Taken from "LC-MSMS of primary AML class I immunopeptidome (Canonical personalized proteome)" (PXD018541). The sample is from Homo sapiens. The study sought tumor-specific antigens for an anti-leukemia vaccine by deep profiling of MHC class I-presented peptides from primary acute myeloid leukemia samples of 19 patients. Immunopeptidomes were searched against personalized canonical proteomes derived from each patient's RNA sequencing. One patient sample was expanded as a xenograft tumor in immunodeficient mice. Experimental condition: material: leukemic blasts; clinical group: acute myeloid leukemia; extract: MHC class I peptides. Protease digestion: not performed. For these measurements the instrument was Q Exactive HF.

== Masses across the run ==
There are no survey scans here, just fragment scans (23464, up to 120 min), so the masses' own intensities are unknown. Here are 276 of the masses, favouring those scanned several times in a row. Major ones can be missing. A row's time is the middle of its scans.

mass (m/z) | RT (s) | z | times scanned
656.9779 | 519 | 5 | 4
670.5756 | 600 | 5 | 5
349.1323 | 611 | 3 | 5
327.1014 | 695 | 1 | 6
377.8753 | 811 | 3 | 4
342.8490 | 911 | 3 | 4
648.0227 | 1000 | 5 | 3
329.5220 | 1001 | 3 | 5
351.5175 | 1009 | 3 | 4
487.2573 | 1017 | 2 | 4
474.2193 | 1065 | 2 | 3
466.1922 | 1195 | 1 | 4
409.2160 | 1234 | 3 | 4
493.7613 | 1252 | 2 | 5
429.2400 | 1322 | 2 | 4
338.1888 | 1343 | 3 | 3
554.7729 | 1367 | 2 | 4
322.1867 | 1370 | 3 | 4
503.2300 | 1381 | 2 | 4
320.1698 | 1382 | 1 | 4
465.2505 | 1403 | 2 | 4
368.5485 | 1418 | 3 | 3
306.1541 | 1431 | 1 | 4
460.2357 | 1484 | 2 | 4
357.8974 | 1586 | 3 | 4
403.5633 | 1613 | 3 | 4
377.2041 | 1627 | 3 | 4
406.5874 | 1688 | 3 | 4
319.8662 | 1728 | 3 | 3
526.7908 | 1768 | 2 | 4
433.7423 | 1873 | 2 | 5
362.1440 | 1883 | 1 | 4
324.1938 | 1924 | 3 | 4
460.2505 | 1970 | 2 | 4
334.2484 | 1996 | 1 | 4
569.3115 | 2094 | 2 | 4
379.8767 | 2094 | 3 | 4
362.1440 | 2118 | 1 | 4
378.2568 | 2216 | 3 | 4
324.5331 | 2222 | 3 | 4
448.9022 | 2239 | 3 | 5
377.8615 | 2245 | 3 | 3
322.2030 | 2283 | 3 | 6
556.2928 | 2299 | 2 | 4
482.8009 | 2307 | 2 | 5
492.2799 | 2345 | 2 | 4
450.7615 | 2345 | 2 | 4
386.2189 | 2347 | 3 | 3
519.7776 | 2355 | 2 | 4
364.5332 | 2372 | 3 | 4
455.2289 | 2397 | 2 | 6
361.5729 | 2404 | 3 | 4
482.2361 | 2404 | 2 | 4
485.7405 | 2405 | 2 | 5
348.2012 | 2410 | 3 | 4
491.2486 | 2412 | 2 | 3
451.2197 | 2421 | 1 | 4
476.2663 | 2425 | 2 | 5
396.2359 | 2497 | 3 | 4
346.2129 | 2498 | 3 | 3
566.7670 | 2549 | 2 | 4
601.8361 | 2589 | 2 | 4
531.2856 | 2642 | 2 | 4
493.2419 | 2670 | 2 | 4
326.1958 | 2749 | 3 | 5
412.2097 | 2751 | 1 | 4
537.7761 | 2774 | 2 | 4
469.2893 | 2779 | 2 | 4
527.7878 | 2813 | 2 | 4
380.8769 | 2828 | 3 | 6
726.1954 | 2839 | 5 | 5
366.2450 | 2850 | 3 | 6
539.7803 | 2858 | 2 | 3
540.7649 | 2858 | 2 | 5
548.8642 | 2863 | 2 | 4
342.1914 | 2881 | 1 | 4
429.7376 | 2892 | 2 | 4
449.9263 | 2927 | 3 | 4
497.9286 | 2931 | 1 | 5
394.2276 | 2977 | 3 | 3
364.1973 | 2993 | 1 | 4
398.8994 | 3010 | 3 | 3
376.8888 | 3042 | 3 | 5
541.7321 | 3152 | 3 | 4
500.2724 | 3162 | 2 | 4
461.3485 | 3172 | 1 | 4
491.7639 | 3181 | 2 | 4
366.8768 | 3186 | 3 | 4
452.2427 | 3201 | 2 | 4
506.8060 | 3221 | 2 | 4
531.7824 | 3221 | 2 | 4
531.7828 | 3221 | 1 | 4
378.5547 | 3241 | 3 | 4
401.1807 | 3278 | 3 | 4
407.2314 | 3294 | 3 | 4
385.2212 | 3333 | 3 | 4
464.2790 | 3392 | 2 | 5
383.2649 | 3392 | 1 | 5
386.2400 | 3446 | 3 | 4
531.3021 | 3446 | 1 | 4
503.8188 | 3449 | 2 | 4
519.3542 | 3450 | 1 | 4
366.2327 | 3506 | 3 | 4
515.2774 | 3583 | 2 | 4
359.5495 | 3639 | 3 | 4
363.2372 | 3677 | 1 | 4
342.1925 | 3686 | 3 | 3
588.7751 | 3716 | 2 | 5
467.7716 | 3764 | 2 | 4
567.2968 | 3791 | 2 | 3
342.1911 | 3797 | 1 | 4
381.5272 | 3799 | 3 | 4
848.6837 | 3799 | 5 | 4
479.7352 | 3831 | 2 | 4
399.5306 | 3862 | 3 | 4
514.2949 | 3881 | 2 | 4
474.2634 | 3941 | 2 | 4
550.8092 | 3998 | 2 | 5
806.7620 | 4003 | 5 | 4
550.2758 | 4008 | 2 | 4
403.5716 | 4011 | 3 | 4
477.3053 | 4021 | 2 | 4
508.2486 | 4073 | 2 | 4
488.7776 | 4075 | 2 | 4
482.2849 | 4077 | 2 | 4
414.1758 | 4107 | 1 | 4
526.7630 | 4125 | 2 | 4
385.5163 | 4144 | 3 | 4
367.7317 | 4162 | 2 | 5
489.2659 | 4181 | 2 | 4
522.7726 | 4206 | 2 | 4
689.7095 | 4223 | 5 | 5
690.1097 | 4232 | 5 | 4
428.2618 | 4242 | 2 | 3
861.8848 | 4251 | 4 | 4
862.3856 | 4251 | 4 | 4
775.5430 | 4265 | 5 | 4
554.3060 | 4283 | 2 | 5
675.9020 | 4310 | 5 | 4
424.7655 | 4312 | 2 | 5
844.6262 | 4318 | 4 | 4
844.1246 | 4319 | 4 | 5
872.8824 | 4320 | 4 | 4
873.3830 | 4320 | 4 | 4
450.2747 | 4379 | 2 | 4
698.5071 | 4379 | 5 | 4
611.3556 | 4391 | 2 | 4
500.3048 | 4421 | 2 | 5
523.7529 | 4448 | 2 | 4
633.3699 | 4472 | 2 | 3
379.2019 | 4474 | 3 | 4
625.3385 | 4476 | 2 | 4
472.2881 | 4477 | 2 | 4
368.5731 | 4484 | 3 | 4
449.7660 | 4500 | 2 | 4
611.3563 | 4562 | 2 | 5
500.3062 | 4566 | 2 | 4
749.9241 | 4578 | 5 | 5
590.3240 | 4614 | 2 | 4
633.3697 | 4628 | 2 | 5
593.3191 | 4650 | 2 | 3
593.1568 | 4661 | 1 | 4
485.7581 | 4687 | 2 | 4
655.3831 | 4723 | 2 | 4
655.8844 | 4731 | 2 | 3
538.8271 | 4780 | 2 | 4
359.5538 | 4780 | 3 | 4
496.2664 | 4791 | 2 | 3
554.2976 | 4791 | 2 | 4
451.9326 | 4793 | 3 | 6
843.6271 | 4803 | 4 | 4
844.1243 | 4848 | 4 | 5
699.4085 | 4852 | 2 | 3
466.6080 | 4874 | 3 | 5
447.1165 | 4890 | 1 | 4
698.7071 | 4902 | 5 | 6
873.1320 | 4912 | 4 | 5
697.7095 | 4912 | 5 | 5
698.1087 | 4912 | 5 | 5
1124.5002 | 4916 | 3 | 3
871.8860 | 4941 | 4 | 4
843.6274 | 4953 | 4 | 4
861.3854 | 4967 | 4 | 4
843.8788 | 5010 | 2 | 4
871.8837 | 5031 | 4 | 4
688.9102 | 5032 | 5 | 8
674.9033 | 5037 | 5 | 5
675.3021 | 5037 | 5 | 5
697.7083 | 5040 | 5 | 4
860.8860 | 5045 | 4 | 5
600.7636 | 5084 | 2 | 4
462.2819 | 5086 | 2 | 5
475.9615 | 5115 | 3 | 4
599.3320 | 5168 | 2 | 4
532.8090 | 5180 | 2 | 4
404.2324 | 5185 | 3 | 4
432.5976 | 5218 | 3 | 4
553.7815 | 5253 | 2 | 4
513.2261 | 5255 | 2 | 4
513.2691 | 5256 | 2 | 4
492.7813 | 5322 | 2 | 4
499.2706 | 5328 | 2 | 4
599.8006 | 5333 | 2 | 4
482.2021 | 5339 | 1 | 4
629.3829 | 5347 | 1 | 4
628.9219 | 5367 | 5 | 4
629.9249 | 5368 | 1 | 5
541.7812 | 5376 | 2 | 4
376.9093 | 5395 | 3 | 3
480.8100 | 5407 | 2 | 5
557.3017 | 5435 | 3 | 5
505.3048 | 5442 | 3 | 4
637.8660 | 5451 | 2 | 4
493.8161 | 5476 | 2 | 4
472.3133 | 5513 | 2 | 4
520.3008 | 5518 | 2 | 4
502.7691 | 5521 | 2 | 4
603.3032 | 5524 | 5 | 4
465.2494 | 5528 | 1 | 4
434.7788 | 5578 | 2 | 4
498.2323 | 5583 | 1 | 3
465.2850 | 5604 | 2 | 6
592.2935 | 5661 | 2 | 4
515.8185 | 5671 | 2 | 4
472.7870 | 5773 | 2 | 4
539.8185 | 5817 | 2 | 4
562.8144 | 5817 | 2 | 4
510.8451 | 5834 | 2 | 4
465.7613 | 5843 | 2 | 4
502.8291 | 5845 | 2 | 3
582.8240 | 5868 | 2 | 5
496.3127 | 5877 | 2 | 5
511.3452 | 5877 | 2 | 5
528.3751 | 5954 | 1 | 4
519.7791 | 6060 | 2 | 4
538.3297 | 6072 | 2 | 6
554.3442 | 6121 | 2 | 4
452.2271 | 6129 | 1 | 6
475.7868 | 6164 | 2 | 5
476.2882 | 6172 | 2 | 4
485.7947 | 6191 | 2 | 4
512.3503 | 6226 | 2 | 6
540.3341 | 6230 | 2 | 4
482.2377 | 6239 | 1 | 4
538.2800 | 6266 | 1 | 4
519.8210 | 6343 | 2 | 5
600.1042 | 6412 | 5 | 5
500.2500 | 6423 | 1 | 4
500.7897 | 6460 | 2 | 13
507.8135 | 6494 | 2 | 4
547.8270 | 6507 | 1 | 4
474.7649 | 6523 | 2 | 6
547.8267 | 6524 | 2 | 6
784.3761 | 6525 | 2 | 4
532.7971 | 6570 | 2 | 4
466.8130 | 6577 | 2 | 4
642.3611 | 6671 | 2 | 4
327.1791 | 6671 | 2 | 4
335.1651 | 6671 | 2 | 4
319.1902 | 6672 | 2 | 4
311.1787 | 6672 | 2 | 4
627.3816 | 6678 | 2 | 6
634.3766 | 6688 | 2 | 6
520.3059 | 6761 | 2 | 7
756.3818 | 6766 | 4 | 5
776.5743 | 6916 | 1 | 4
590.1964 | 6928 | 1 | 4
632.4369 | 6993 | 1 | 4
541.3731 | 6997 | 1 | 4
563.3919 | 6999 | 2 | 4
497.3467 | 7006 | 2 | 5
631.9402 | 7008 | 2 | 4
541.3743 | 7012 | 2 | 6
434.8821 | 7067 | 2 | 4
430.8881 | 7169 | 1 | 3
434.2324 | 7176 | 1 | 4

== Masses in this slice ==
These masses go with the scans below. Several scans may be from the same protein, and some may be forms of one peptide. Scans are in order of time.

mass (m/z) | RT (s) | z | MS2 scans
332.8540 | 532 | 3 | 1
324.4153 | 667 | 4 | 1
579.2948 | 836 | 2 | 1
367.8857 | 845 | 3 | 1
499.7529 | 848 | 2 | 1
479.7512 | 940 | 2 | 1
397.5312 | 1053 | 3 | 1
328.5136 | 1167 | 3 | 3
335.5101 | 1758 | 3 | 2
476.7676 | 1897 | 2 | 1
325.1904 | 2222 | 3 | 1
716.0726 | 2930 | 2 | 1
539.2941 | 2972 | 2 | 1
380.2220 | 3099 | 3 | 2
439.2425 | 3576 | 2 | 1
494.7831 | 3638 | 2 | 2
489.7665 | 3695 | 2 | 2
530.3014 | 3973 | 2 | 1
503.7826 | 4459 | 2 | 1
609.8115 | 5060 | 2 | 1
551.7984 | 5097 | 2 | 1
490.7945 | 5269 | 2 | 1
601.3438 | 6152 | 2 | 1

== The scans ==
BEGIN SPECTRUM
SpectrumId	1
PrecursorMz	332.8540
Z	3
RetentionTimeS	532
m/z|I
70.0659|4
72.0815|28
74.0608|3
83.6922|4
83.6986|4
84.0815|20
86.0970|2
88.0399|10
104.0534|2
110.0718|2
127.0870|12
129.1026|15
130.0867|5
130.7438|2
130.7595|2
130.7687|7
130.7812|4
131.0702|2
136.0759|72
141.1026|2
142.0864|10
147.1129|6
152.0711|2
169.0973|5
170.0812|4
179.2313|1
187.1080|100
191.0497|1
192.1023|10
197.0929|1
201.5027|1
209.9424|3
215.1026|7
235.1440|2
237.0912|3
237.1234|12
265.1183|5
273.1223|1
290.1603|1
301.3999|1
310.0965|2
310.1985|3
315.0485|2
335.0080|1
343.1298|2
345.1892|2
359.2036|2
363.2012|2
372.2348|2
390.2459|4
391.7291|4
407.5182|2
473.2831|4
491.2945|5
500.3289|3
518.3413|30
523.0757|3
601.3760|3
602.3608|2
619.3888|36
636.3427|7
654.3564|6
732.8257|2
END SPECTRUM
Best candidate: DVYTSRKK, high, 95%
Source protein: DCC-interacting protein 13-alpha (APPL1, Q9UKG1)
Peaks accounted for:
187.1080  a2
136.0759  Imm-Y
619.3888  y5
518.3413  y4
72.0815  Imm-V
84.0815  Imm-K-NH3
129.1026  y1-H2O
237.1234  int(YT-CO)
88.0399  a1
215.1026  b2
147.1129  y1
130.0867  y1-NH3
265.1183  int(YT)
391.7291  y6++
473.2831  int(TSRK)
601.3760  y5-H2O
74.0608  y1++
500.3289  y4-H2O
310.1985  y5++
372.2348  int(SRK)
345.1892  int(TSR)
602.3608  y5-NH3
197.0929  b2-H2O

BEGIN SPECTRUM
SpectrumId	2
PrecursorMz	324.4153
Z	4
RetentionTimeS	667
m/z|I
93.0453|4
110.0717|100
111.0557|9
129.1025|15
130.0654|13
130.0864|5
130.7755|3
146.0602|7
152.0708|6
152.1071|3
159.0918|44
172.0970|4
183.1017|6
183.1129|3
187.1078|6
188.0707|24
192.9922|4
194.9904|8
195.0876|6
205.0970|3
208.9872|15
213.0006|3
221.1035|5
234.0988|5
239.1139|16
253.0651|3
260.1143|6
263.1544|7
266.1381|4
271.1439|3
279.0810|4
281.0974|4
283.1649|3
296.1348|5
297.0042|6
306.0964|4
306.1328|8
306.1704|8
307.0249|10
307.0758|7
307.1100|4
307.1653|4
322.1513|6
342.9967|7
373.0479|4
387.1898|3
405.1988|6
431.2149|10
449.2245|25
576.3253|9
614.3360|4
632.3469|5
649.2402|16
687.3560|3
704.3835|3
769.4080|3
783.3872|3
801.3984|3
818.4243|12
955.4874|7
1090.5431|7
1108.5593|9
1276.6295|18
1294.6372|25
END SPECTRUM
Best candidate: HTTHNQSRKW, very high, 99%
Source protein: Large ribosomal subunit protein eL29 (RPL29, P47914)
Peaks accounted for:
110.0717  Imm-H
159.0918  Imm-W
1294.6372  prec
239.1139  b2
818.4243  y6
111.0557  b2-H2O++
576.3253  y4
955.4874  y7
1090.5431  b9
322.1513  b3-H2O
296.1348  b5++
221.1035  b2-H2O
205.0970  y1
687.3560  y5-NH3
801.3984  y6-NH3
704.3835  y5

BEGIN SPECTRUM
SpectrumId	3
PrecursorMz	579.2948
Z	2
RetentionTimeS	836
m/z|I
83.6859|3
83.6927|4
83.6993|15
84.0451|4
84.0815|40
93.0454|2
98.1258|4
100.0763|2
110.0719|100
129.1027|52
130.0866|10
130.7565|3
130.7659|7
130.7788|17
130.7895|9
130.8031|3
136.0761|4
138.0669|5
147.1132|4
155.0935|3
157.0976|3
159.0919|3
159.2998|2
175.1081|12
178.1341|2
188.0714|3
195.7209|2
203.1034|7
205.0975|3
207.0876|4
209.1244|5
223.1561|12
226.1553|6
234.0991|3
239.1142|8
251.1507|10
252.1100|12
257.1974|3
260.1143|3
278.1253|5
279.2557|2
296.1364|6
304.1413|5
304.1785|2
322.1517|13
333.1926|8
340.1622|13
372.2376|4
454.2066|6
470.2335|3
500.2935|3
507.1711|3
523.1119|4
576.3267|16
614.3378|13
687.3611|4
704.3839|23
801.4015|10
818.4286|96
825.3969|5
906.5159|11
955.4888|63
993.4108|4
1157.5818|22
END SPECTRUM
Relative to scan 2, the neutral mass is about 137.06 Da lighter. Shared peaks include scan 2's y1, y4, y5, y6 and y7.
Best candidate: TTHNQSRKW, very high, 99%
Source protein: Large ribosomal subunit protein eL29 (RPL29, P47914)
Peaks accounted for:
110.0719  Imm-H
818.4286  y6
955.4888  y7
84.0815  Imm-K-NH3
704.3839  y5
1157.5818  prec
576.3267  y4
322.1517  b3-H2O
340.1622  b3
175.1081  a2
252.1100  int(HN)
801.4015  y6-NH3
333.1926  y2
239.1142  int(TH)
203.1034  b2
454.2066  b4
825.3969  b7
687.3611  y5-NH3
84.0451  Imm-Q-NH3
372.2376  int(SRK)
205.0975  y1
159.0919  Imm-W
500.2935  int(QSRK)

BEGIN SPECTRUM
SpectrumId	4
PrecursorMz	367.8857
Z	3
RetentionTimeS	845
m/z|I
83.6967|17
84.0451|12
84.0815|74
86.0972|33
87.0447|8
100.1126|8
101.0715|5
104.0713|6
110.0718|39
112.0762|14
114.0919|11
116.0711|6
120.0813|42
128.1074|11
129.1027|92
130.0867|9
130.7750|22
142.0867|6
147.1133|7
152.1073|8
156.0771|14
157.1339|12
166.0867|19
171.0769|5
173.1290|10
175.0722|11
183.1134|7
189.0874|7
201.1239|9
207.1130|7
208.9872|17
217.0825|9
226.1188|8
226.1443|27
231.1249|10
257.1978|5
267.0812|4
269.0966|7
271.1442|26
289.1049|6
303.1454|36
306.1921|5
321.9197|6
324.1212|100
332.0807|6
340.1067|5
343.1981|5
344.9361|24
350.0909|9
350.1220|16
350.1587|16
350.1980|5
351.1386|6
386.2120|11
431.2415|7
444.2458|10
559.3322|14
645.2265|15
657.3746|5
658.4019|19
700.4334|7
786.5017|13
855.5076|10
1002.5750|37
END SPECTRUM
Best candidate: VTDKVKKHF, very high, 99%
Source protein: Autophagy protein 5 (ATG5, Q9H1Y0)
Peaks accounted for:
84.0815  Imm-K-NH3
120.0813  Imm-F
110.0718  Imm-H
1002.5750  y8
303.1454  y2
166.0867  y1
658.4019  y5
559.3322  y4
786.5017  y6
173.1290  a2
444.2458  b4
201.1239  b2
431.2415  y3
183.1134  b2-H2O
343.1981  int(DKV)

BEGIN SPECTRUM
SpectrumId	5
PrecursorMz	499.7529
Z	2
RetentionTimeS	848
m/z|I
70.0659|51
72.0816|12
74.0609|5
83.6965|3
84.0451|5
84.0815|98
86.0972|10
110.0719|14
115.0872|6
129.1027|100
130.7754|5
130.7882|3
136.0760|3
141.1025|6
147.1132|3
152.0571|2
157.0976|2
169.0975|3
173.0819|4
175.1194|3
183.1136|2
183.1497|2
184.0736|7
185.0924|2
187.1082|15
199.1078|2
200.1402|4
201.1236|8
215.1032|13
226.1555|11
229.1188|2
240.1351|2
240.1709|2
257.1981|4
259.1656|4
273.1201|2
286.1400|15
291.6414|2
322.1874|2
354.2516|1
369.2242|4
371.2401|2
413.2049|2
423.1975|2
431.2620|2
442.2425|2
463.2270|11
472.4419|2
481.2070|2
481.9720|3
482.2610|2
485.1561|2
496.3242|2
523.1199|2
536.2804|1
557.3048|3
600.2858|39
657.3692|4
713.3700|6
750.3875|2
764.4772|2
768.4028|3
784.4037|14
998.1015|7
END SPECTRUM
Best candidate: DVAIHSNSR, very high, 99%
Source protein: BCAS3 microtubule associated cell migration factor (BCAS3, Q9H6U6)
Peaks accounted for:
600.2858  y5
286.1400  b3
187.1082  a2
784.4037  y7
110.0719  Imm-H
215.1032  b2
72.0816  Imm-V
463.2270  y4
86.0972  Imm-L/I
713.3700  y6
175.1194  y1
442.2425  y8++
291.6414  y5-H2O++
322.1874  int(AIH)
536.2804  b5

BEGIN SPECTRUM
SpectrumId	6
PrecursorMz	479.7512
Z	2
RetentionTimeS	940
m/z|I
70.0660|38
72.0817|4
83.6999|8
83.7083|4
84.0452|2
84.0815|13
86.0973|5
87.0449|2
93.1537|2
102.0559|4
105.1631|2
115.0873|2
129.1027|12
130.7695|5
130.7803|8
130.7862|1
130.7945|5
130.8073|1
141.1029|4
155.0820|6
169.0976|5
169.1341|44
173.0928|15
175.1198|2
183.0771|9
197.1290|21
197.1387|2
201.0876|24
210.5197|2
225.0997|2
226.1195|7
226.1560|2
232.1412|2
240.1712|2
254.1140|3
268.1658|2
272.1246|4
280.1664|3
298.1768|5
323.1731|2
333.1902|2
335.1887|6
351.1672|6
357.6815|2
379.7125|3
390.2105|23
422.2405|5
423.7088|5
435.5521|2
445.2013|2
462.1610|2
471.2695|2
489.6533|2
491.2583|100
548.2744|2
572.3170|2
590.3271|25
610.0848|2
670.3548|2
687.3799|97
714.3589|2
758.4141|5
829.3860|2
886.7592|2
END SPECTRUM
Best candidate: EAAPVTGTGR, very high, 99%
Source protein: HEAT repeat-containing protein 6 (HEATR6, Q6AI08)
Peaks accounted for:
491.2583  y5
687.3799  y7
169.1341  int(PV-CO)
70.0660  Imm-P
590.3271  y6
201.0876  b2
390.2105  y4
197.1290  int(PV)
173.0928  a2
183.0771  b2-H2O
351.1672  b4-H2O
335.1887  y7-H2O++
758.4141  y8
298.1768  int(PVT)
169.0976  int(AP)
141.1029  int(AP-CO)
72.0817  Imm-V
272.1246  b3
102.0559  a1
379.7125  y8++
254.1140  b3-H2O
280.1664  int(PVT-H2O)
572.3170  y6-H2O
670.3548  y7-NH3
175.1198  y1
232.1412  y2
84.0452  Imm-E-H2O
268.1658  int(APV)
333.1902  y3

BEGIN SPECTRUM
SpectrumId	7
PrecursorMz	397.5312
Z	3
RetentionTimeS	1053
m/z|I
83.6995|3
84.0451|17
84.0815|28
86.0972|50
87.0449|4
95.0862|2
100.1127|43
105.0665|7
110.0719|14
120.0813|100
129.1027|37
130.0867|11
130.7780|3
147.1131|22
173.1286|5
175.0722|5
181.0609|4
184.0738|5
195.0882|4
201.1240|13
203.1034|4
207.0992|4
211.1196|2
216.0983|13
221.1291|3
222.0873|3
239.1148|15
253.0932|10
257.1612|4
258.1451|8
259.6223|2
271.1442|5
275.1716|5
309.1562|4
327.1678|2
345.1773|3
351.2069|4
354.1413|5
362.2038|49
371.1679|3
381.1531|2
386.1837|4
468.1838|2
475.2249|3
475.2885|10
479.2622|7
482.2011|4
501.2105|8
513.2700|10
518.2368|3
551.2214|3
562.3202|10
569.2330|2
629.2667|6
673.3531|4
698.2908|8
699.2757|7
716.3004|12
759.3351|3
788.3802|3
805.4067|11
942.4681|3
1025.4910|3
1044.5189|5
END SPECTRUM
Best candidate: FTHDQSISQK, very high, 99%
Source protein: Nuclear pore complex protein Nup205 (NUP205, Q92621)
Peaks accounted for:
120.0813  Imm-F
86.0972  Imm-L/I
362.2038  y3
129.1027  y1-H2O
84.0815  Imm-K-NH3
147.1131  y1
84.0451  Imm-Q-NH3
239.1148  int(TH)
110.0719  Imm-H
201.1240  int(SI)
216.0983  int(QS)
716.3004  b6
130.0867  y1-NH3
805.4067  y7
475.2885  y4
562.3202  y5
253.0932  int(HD)
698.2908  b6-H2O
501.2105  b4
258.1451  y2-NH3
699.2757  b6-NH3
629.2667  b5
173.1286  int(SI-CO)
354.1413  int(THD)
275.1716  y2
386.1837  b3
257.1612  y2-H2O
482.2011  int(THDQ)
673.3531  y6-NH3
942.4681  y8
345.1773  y3-NH3
221.1291  a2
788.3802  y7-NH3
381.1531  int(HDQ)
468.1838  int(HDQS)
211.1196  int(TH-CO)

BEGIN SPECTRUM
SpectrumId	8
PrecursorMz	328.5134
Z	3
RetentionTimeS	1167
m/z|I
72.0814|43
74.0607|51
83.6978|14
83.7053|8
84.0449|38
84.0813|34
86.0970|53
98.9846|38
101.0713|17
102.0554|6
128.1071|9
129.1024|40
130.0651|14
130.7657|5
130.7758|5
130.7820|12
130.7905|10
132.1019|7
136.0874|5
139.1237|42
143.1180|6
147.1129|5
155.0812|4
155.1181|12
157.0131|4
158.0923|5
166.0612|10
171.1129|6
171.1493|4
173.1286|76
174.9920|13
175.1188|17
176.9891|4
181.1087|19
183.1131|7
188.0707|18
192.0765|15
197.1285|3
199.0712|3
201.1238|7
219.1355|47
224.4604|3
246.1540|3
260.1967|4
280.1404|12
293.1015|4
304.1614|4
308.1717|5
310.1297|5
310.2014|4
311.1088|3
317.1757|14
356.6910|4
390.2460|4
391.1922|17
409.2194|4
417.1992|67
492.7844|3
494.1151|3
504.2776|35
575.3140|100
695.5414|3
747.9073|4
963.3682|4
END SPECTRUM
Best candidate: TVAHAISER, very high, 99%
Source protein: SWI/SNF-related matrix-associated actin-dependent regulator of chromatin subfamily A member 2 (SMARCA2, P51531)
Peaks accounted for:
575.3140  y5
173.1286  a2
86.0970  Imm-L/I
74.0607  a1
72.0814  Imm-V
84.0449  Imm-E-H2O
504.2776  y4
391.1922  y3
175.1188  y1
280.1404  int(AHA)
183.1131  b2-H2O
201.1238  b2
171.1129  int(VA)
102.0554  Imm-E
143.1180  int(VA-CO)
308.1717  int(VAH)
158.0923  y1-NH3
356.6910  y6++
409.2194  b4
304.1614  y2

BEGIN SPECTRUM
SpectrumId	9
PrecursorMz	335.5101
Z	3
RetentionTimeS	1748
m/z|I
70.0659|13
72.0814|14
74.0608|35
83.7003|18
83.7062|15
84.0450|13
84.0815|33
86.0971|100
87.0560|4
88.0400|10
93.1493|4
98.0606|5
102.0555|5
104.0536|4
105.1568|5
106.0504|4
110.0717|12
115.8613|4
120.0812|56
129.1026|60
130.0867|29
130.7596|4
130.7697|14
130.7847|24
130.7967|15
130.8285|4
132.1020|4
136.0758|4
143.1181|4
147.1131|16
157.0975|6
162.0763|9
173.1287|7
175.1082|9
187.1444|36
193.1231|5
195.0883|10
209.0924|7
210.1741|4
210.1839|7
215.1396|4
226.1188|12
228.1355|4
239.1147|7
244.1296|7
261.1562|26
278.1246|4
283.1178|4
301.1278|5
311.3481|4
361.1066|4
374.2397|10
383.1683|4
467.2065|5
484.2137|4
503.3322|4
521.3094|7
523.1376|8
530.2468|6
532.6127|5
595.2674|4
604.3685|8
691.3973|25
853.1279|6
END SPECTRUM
Best candidate: STHGTFLNK, very high, 99%
Source protein: Kanadaptin (SLC4A1AP, Q9BWU0)
Peaks accounted for:
86.0971  Imm-L/I
129.1026  y1-H2O
120.0812  Imm-F
74.0608  y1++
84.0815  Imm-K-NH3
130.0867  y1-NH3
261.1562  y2
147.1131  y1
110.0717  Imm-H
374.2397  y3
244.1296  y2-NH3
521.3094  y4
484.2137  b5
383.1683  b4
87.0560  Imm-N

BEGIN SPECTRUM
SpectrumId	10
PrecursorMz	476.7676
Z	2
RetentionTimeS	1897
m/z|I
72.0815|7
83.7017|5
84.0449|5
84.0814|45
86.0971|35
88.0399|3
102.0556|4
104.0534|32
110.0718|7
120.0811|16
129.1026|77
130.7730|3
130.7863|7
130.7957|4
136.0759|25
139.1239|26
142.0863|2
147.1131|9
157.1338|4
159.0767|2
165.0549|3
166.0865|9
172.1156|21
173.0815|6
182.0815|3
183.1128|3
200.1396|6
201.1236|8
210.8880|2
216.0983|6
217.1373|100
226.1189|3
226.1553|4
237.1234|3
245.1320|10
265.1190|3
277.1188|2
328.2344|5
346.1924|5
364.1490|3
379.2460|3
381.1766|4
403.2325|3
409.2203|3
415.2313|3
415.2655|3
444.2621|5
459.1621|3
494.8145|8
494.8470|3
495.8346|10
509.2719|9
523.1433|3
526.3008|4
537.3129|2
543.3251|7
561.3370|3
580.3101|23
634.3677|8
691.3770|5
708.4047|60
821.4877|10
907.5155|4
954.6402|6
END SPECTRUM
Best candidate: MIKAKSQF, very high, 99%
Source protein: AP-1 complex subunit mu-1 (AP1M1, Q9BXS5)
Peaks accounted for:
217.1373  a2
708.4047  y6
84.0814  Imm-K-NH3
86.0971  Imm-L/I
104.0534  Imm-M
580.3101  y5
120.0811  Imm-F
245.1320  b2
821.4877  y7
509.2719  y4
166.0865  y1
216.0983  int(SQ)
200.1396  int(KA)
328.2344  int(KAK)
84.0449  Imm-Q-NH3
346.1924  y6-NH3++
691.3770  y6-NH3
444.2621  b4
381.1766  y3
415.2655  int(KAKS)
415.2313  int(AKSQ)
364.1490  y3-NH3
277.1188  y2-NH3

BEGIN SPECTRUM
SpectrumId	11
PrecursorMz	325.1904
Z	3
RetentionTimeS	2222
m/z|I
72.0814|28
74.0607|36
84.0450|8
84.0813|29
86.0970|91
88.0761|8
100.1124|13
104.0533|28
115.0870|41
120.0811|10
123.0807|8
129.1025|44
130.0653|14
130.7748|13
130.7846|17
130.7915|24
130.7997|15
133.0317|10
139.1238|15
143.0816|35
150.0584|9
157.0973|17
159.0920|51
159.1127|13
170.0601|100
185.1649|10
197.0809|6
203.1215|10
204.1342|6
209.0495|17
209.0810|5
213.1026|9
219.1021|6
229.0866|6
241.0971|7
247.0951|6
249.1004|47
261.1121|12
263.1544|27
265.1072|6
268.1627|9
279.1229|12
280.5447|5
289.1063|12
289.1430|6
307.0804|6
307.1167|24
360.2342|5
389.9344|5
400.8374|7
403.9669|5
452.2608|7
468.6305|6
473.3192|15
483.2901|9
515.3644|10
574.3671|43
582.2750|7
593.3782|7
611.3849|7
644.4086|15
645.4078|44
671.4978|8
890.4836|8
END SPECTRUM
Best candidate: WAAATLRGK, very high, 99%
Source protein: Sushi domain-containing protein 3 (SUSD3, Q96L08)
Peaks accounted for:
86.0970  Imm-L/I
159.0920  Imm-W
645.4078  y6
129.1025  y1-H2O
574.3671  y5
74.0607  y1++
84.0813  Imm-K-NH3
473.3192  y4
204.1342  y2
360.2342  y3

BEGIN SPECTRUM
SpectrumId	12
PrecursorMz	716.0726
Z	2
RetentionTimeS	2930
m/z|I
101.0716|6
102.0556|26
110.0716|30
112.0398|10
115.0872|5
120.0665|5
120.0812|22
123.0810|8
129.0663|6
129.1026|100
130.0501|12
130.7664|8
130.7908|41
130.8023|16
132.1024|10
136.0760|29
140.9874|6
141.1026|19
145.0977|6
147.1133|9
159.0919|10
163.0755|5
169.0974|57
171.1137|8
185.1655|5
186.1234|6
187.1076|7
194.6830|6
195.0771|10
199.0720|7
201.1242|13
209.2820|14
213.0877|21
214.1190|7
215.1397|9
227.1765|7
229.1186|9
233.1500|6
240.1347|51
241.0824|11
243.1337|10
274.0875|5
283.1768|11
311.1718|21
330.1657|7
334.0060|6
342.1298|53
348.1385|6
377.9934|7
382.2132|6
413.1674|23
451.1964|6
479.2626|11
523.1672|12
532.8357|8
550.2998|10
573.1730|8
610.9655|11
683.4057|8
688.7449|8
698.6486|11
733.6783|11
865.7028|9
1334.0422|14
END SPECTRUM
Best candidate: no confident match

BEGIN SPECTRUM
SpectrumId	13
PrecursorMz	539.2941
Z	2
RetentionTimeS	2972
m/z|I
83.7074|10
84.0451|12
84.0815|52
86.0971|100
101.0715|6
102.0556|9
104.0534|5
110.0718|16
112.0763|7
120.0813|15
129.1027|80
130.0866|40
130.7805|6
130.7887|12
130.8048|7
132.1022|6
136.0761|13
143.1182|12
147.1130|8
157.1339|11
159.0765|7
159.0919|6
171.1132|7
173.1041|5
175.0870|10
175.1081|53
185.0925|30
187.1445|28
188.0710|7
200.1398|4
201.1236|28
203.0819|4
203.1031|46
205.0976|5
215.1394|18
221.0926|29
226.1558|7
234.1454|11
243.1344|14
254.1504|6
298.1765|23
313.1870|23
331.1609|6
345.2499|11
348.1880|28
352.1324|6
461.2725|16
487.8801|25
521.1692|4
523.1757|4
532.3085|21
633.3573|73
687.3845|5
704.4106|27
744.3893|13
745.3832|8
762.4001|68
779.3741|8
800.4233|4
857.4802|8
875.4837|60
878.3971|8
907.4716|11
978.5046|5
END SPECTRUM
Best candidate: TTLETALNSK, very high, 99%
Source protein: SWI/SNF-related matrix-associated actin-dependent regulator of chromatin subfamily A member 2 (SMARCA2, P51531)
Peaks accounted for:
86.0971  Imm-L/I
129.1027  y1-H2O
633.3573  y6
762.4001  y7
875.4837  y8
175.1081  a2
84.0815  Imm-K-NH3
203.1031  b2
130.0866  y1-NH3
185.0925  b2-H2O
187.1445  int(TL-CO)
348.1880  y3
298.1765  b3-H2O
532.3085  y5
215.1394  int(TL)
461.2725  y4
243.1344  int(LE)
744.3893  y7-H2O
84.0451  Imm-E-H2O
234.1454  y2
102.0556  Imm-E
147.1130  y1
857.4802  y8-H2O
331.1609  y3-NH3

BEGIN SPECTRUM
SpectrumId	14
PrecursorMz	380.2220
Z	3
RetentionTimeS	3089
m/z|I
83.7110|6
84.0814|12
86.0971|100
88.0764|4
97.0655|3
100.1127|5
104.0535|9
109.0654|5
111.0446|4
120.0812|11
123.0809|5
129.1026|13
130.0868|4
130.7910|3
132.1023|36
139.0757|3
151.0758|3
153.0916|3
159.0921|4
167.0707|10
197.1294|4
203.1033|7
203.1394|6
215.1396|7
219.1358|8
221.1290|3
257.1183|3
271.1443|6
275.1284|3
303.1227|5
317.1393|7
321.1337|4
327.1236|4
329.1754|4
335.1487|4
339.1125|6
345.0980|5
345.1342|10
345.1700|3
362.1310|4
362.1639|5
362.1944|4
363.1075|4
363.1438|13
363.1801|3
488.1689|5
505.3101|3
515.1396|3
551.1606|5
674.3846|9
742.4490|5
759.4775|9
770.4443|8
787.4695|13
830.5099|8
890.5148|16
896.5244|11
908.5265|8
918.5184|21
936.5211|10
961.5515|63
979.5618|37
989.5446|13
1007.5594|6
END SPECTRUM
Best candidate: ELHRRLMAL, very high, 99%
Source protein: Protein ENL (MLLT1, Q03111)
Peaks accounted for:
86.0971  Imm-L/I
979.5618  a8
132.1023  y1
918.5184  b7-H2O
989.5446  b8-H2O
787.4695  b6-H2O
896.5244  y7
936.5211  b7
104.0535  Imm-M
674.3846  b5-H2O
908.5265  a7
215.1396  a2
1007.5594  b8
203.1394  y2
505.3101  y8++

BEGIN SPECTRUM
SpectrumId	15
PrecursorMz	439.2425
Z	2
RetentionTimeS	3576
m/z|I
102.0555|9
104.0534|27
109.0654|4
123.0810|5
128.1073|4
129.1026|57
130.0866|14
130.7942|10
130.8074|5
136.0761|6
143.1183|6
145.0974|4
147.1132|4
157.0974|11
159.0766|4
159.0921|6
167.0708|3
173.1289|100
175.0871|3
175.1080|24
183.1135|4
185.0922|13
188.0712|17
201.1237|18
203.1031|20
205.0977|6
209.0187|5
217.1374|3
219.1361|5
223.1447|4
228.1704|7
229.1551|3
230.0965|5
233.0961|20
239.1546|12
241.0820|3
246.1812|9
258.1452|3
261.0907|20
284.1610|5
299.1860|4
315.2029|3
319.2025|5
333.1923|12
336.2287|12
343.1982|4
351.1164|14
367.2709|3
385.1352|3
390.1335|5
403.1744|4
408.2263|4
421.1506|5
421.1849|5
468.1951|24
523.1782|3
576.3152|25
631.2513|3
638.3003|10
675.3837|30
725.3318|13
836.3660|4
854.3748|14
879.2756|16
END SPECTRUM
Best candidate: TTVGSVKW, very high, 98%
Source protein: AP-1 complex subunit mu-1 (AP1M1, Q9BXS5)
Peaks accounted for:
675.3837  y6
576.3152  y5
175.1080  a2
203.1031  b2
185.0922  b2-H2O
333.1923  y2
159.0921  Imm-W
205.0977  y1
284.1610  b3-H2O

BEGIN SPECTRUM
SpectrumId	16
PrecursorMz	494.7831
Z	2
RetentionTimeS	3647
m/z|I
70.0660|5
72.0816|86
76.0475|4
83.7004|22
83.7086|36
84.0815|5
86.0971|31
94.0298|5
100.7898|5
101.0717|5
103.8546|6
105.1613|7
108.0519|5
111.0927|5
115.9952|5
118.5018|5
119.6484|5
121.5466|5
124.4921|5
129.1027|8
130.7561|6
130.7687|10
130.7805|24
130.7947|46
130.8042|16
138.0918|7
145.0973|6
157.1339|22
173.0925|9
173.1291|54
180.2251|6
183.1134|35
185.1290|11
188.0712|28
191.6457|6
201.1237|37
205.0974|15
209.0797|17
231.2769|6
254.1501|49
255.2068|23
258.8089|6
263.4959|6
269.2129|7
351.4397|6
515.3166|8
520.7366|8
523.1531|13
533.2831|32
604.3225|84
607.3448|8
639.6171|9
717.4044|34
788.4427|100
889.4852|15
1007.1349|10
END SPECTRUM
Best candidate: VTALAARTW, very high, 99%
Source protein: ATPase inhibitor, mitochondrial (ATP5IF1, Q9UII2)
Peaks accounted for:
788.4427  y7
72.0816  Imm-V
604.3225  y5
173.1291  a2
254.1501  b3-H2O
201.1237  b2
183.1134  b2-H2O
717.4044  y6
533.2831  y4
86.0971  Imm-L/I
157.1339  int(AL-CO)
205.0974  y1
889.4852  y8
185.1290  int(AL)
173.0925  int(TA)
145.0973  int(TA-CO)

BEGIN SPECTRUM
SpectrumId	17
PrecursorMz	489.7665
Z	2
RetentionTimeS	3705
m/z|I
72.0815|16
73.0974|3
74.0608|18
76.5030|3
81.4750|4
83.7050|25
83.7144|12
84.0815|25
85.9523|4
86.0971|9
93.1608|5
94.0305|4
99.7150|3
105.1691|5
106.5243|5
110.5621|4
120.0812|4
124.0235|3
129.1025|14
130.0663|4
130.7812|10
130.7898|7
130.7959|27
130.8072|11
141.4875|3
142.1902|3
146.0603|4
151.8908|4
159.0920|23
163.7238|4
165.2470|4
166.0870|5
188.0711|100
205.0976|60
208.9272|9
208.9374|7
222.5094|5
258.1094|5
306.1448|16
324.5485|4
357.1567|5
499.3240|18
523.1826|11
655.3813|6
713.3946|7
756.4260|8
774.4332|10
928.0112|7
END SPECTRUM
Best candidate: KTGLVSSTW, high, 90%
Source protein: DCC-interacting protein 13-alpha (APPL1, Q9UKG1)
Peaks accounted for:
205.0976  y1
84.0815  Imm-K-NH3
159.0920  Imm-W
74.0608  Imm-T
499.3240  b5
306.1448  y2
72.0815  Imm-V
774.4332  b8
86.0971  Imm-L/I
756.4260  b8-H2O
655.3813  b7-H2O

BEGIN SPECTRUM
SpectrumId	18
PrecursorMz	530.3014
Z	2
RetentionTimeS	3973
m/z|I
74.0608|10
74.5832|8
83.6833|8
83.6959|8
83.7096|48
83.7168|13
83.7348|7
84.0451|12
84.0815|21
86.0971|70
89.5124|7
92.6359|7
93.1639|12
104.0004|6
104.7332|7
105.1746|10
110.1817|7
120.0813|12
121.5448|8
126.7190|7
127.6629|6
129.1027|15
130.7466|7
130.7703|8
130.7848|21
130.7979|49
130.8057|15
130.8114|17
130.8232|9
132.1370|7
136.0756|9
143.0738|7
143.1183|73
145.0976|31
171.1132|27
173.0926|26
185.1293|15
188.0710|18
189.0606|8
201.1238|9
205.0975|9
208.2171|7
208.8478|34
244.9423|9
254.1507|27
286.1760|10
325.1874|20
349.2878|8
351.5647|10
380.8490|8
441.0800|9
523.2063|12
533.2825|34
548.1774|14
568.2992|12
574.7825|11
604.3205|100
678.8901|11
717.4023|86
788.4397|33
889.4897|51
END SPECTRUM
Relative to scan 16, the neutral mass is about 71.04 Da heavier. The peaks in common include scan 16's y1, y4, y5, y6, y7 and y8.
Best candidate: AVTALAARTW, very high, 99%
Source protein: ATPase inhibitor, mitochondrial (ATP5IF1, Q9UII2)
Peaks accounted for:
604.3205  y5
717.4023  y6
143.1183  a2
86.0971  Imm-L/I
889.4897  y8
533.2825  y4
788.4397  y7
145.0976  int(TA-CO)
171.1132  b2
254.1507  b3-H2O
173.0926  int(TA)
325.1874  b4-H2O
185.1293  int(AL)
74.0608  Imm-T
286.1760  int(TAL)
201.1238  int(VT)
205.0975  y1

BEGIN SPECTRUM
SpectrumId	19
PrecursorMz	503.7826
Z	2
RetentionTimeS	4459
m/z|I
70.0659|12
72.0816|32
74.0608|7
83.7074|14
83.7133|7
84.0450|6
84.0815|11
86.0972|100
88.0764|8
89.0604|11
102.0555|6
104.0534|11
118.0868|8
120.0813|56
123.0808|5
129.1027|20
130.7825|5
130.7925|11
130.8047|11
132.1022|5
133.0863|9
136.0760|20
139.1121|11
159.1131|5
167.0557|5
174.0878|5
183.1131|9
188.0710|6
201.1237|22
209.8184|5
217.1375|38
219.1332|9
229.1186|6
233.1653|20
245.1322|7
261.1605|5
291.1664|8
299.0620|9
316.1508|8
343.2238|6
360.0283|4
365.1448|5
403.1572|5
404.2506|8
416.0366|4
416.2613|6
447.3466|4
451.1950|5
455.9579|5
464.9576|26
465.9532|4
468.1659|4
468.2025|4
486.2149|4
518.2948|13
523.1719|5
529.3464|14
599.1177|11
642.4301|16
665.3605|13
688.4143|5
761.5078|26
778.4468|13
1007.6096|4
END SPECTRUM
Best candidate: EVLFNLGSK, very high, 99%
Source protein: GPI ethanolamine phosphate transferase 2, catalytic subunit (PIGG, Q5H8A4)
Peaks accounted for:
86.0972  Imm-L/I
120.0813  Imm-F
72.0816  Imm-V
201.1237  a2
129.1027  y1-H2O
518.2948  y5
778.4468  y7
665.3605  y6
84.0815  Imm-K-NH3
404.2506  y4
291.1664  y3
102.0555  a1
229.1186  b2
84.0450  Imm-E-H2O

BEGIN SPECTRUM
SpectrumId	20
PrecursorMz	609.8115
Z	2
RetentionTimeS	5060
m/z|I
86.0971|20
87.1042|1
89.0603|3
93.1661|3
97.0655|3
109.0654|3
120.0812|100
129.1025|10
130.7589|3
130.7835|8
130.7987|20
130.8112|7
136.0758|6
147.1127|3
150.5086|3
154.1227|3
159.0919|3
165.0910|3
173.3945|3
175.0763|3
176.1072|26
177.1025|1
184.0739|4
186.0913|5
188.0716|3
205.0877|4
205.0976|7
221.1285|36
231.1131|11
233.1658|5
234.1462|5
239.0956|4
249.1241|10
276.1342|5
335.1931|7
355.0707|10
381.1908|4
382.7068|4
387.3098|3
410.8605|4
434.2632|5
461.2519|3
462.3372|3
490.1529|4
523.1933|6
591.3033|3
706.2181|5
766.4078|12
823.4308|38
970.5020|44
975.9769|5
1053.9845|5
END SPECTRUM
Best candidate: FTFGGFQVTSK, very high, 99%
Source protein: Biotin--protein ligase (HLCS, P50747)
Peaks accounted for:
120.0812  Imm-F
970.5020  y9
823.4308  y8
221.1285  a2
766.4078  y7
231.1131  b2-H2O
249.1241  b2
129.1025  y1-H2O
335.1931  y3
205.0976  int(FG)
276.1342  int(FQ)
434.2632  y4
234.1462  y2
147.1127  y1
177.1025  int(FG-CO)

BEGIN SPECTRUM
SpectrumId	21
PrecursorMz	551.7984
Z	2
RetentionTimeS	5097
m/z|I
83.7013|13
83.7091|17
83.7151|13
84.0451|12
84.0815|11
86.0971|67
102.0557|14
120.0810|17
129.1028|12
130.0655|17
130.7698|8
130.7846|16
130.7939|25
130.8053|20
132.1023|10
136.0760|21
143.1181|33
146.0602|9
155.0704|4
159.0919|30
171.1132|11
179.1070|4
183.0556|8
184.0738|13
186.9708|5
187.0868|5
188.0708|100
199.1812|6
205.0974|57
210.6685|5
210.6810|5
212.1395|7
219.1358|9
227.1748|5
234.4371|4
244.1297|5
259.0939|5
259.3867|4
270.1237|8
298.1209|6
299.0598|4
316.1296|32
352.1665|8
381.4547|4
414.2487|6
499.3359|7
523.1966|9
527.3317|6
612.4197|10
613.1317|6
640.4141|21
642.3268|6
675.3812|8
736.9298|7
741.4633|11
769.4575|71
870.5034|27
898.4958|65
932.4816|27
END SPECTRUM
Best candidate: AVSRILEEW, very high, 99%
Source protein: WW domain-containing oxidoreductase (WWOX, Q9NZC7)
Peaks accounted for:
769.4575  b7
86.0971  Imm-L/I
898.4958  b8
205.0974  y1
143.1181  a2
316.1296  y2-H2O
159.0919  Imm-W
870.5034  a8
932.4816  y7
640.4141  b6
102.0557  Imm-E
84.0451  Imm-E-H2O
741.4633  a7
171.1132  b2
612.4197  a6
499.3359  a5
414.2487  b4
199.1812  int(IL-CO)
527.3317  b5
259.0939  int(EE)
227.1748  int(IL)
187.0868  y1-H2O

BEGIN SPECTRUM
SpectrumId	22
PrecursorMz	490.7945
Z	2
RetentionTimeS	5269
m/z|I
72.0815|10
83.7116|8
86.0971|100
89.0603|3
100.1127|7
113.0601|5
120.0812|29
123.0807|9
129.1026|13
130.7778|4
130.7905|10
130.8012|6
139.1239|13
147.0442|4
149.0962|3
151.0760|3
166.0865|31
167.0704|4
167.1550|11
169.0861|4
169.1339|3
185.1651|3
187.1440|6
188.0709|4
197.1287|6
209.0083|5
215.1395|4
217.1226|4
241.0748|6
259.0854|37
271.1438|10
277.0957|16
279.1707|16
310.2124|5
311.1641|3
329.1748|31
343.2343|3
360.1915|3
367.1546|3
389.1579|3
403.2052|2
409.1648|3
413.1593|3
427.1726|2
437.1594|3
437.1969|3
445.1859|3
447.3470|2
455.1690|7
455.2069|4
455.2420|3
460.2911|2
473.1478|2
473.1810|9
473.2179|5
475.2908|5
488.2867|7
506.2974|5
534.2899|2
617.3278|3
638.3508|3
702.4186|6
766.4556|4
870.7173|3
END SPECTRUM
Best candidate: ITKYPVLF, very high, 99%
Source protein: A-kinase anchor protein 13 (AKAP13, Q12802)
Peaks accounted for:
86.0971  Imm-L/I
166.0865  y1
120.0812  Imm-F
279.1707  y2
72.0815  Imm-V
488.2867  b4-H2O
702.4186  b6
197.1287  b2-H2O
187.1440  a2
475.2908  y4
310.2124  int(PVL)
506.2974  b4
766.4556  y6
215.1395  b2
343.2343  b3
360.1915  int(YPV)
638.3508  y5

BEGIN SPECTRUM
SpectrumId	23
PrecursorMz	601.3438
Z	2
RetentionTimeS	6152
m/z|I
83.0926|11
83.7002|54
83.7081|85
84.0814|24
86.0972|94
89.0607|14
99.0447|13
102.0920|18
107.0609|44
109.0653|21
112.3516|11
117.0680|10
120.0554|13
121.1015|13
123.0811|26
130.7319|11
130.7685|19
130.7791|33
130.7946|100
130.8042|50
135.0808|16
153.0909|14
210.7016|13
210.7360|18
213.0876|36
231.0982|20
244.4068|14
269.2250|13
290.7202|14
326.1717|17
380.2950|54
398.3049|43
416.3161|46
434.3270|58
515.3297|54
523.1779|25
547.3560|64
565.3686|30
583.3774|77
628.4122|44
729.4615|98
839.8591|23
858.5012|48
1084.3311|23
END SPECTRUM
Best candidate: ETLETIINRL, very high, 99%
Source protein: 5'-AMP-activated protein kinase subunit gamma-1 (PRKAG1, P54619)
Peaks accounted for:
729.4615  y6
86.0972  Imm-L/I
515.3297  y4
858.5012  y7
628.4122  y5
213.0876  b2-H2O
231.0982  b2
326.1717  b3-H2O

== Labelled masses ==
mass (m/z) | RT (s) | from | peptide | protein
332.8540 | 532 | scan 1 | DVYTSRKK | APPL1
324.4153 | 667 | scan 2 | HTTHNQSRKW | RPL29
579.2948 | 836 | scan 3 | TTHNQSRKW | RPL29
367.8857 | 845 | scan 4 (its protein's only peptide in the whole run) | VTDKVKKHF | ATG5 (rests on one peptide)
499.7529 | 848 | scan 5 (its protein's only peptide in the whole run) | DVAIHSNSR | BCAS3 (rests on one peptide)
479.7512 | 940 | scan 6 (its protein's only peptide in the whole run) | EAAPVTGTGR | HEATR6 (rests on one peptide)
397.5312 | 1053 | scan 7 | FTHDQSISQK | NUP205
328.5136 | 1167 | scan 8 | TVAHAISER | SMARCA2
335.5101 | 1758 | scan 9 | STHGTFLNK | SLC4A1AP
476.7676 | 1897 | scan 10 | MIKAKSQF | AP1M1
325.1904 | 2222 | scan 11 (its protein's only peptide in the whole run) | WAAATLRGK | SUSD3 (rests on one peptide)
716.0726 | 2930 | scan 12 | unknown | -
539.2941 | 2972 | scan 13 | TTLETALNSK | SMARCA2
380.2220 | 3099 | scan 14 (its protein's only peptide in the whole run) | ELHRRLMAL | MLLT1 (rests on one peptide)
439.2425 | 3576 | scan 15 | TTVGSVKW | AP1M1
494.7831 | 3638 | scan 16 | VTALAARTW | ATP5IF1
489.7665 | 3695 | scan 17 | KTGLVSSTW | APPL1
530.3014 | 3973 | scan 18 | AVTALAARTW | ATP5IF1
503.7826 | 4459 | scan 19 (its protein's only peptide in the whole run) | EVLFNLGSK | PIGG (rests on one peptide)
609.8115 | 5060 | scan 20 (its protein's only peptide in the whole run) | FTFGGFQVTSK | HLCS (rests on one peptide)
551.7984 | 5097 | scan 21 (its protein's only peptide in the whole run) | AVSRILEEW | WWOX (rests on one peptide)
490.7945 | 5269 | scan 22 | ITKYPVLF | AKAP13
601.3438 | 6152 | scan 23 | ETLETIINRL | PRKAG1

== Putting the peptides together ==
- Scans 1 and 17: 2 peptides of DCC-interacting protein 13-alpha (APPL1, Q9UKG1). These scans cover residues 166-173 and 289-297 of its 709 residues.
- Scans 2 and 3: 2 peptides of Large ribosomal subunit protein eL29 (RPL29, P47914). These scans cover residues 7-16 of its 159 residues.
- Scans 8 and 13: 2 peptides of SWI/SNF-related matrix-associated actin-dependent regulator of chromatin subfamily A member 2 (SMARCA2, P51531). These scans cover residues 404-413 and 703-711 of its 1590 residues.
- Scans 10 and 15: 2 peptides of AP-1 complex subunit mu-1 (AP1M1, Q9BXS5). These scans cover residues 294-301 and 327-334 of its 423 residues.
- Scans 16 and 18: 2 peptides of ATPase inhibitor, mitochondrial (ATP5IF1, Q9UII2). These scans cover residues 2-11 of its 106 residues.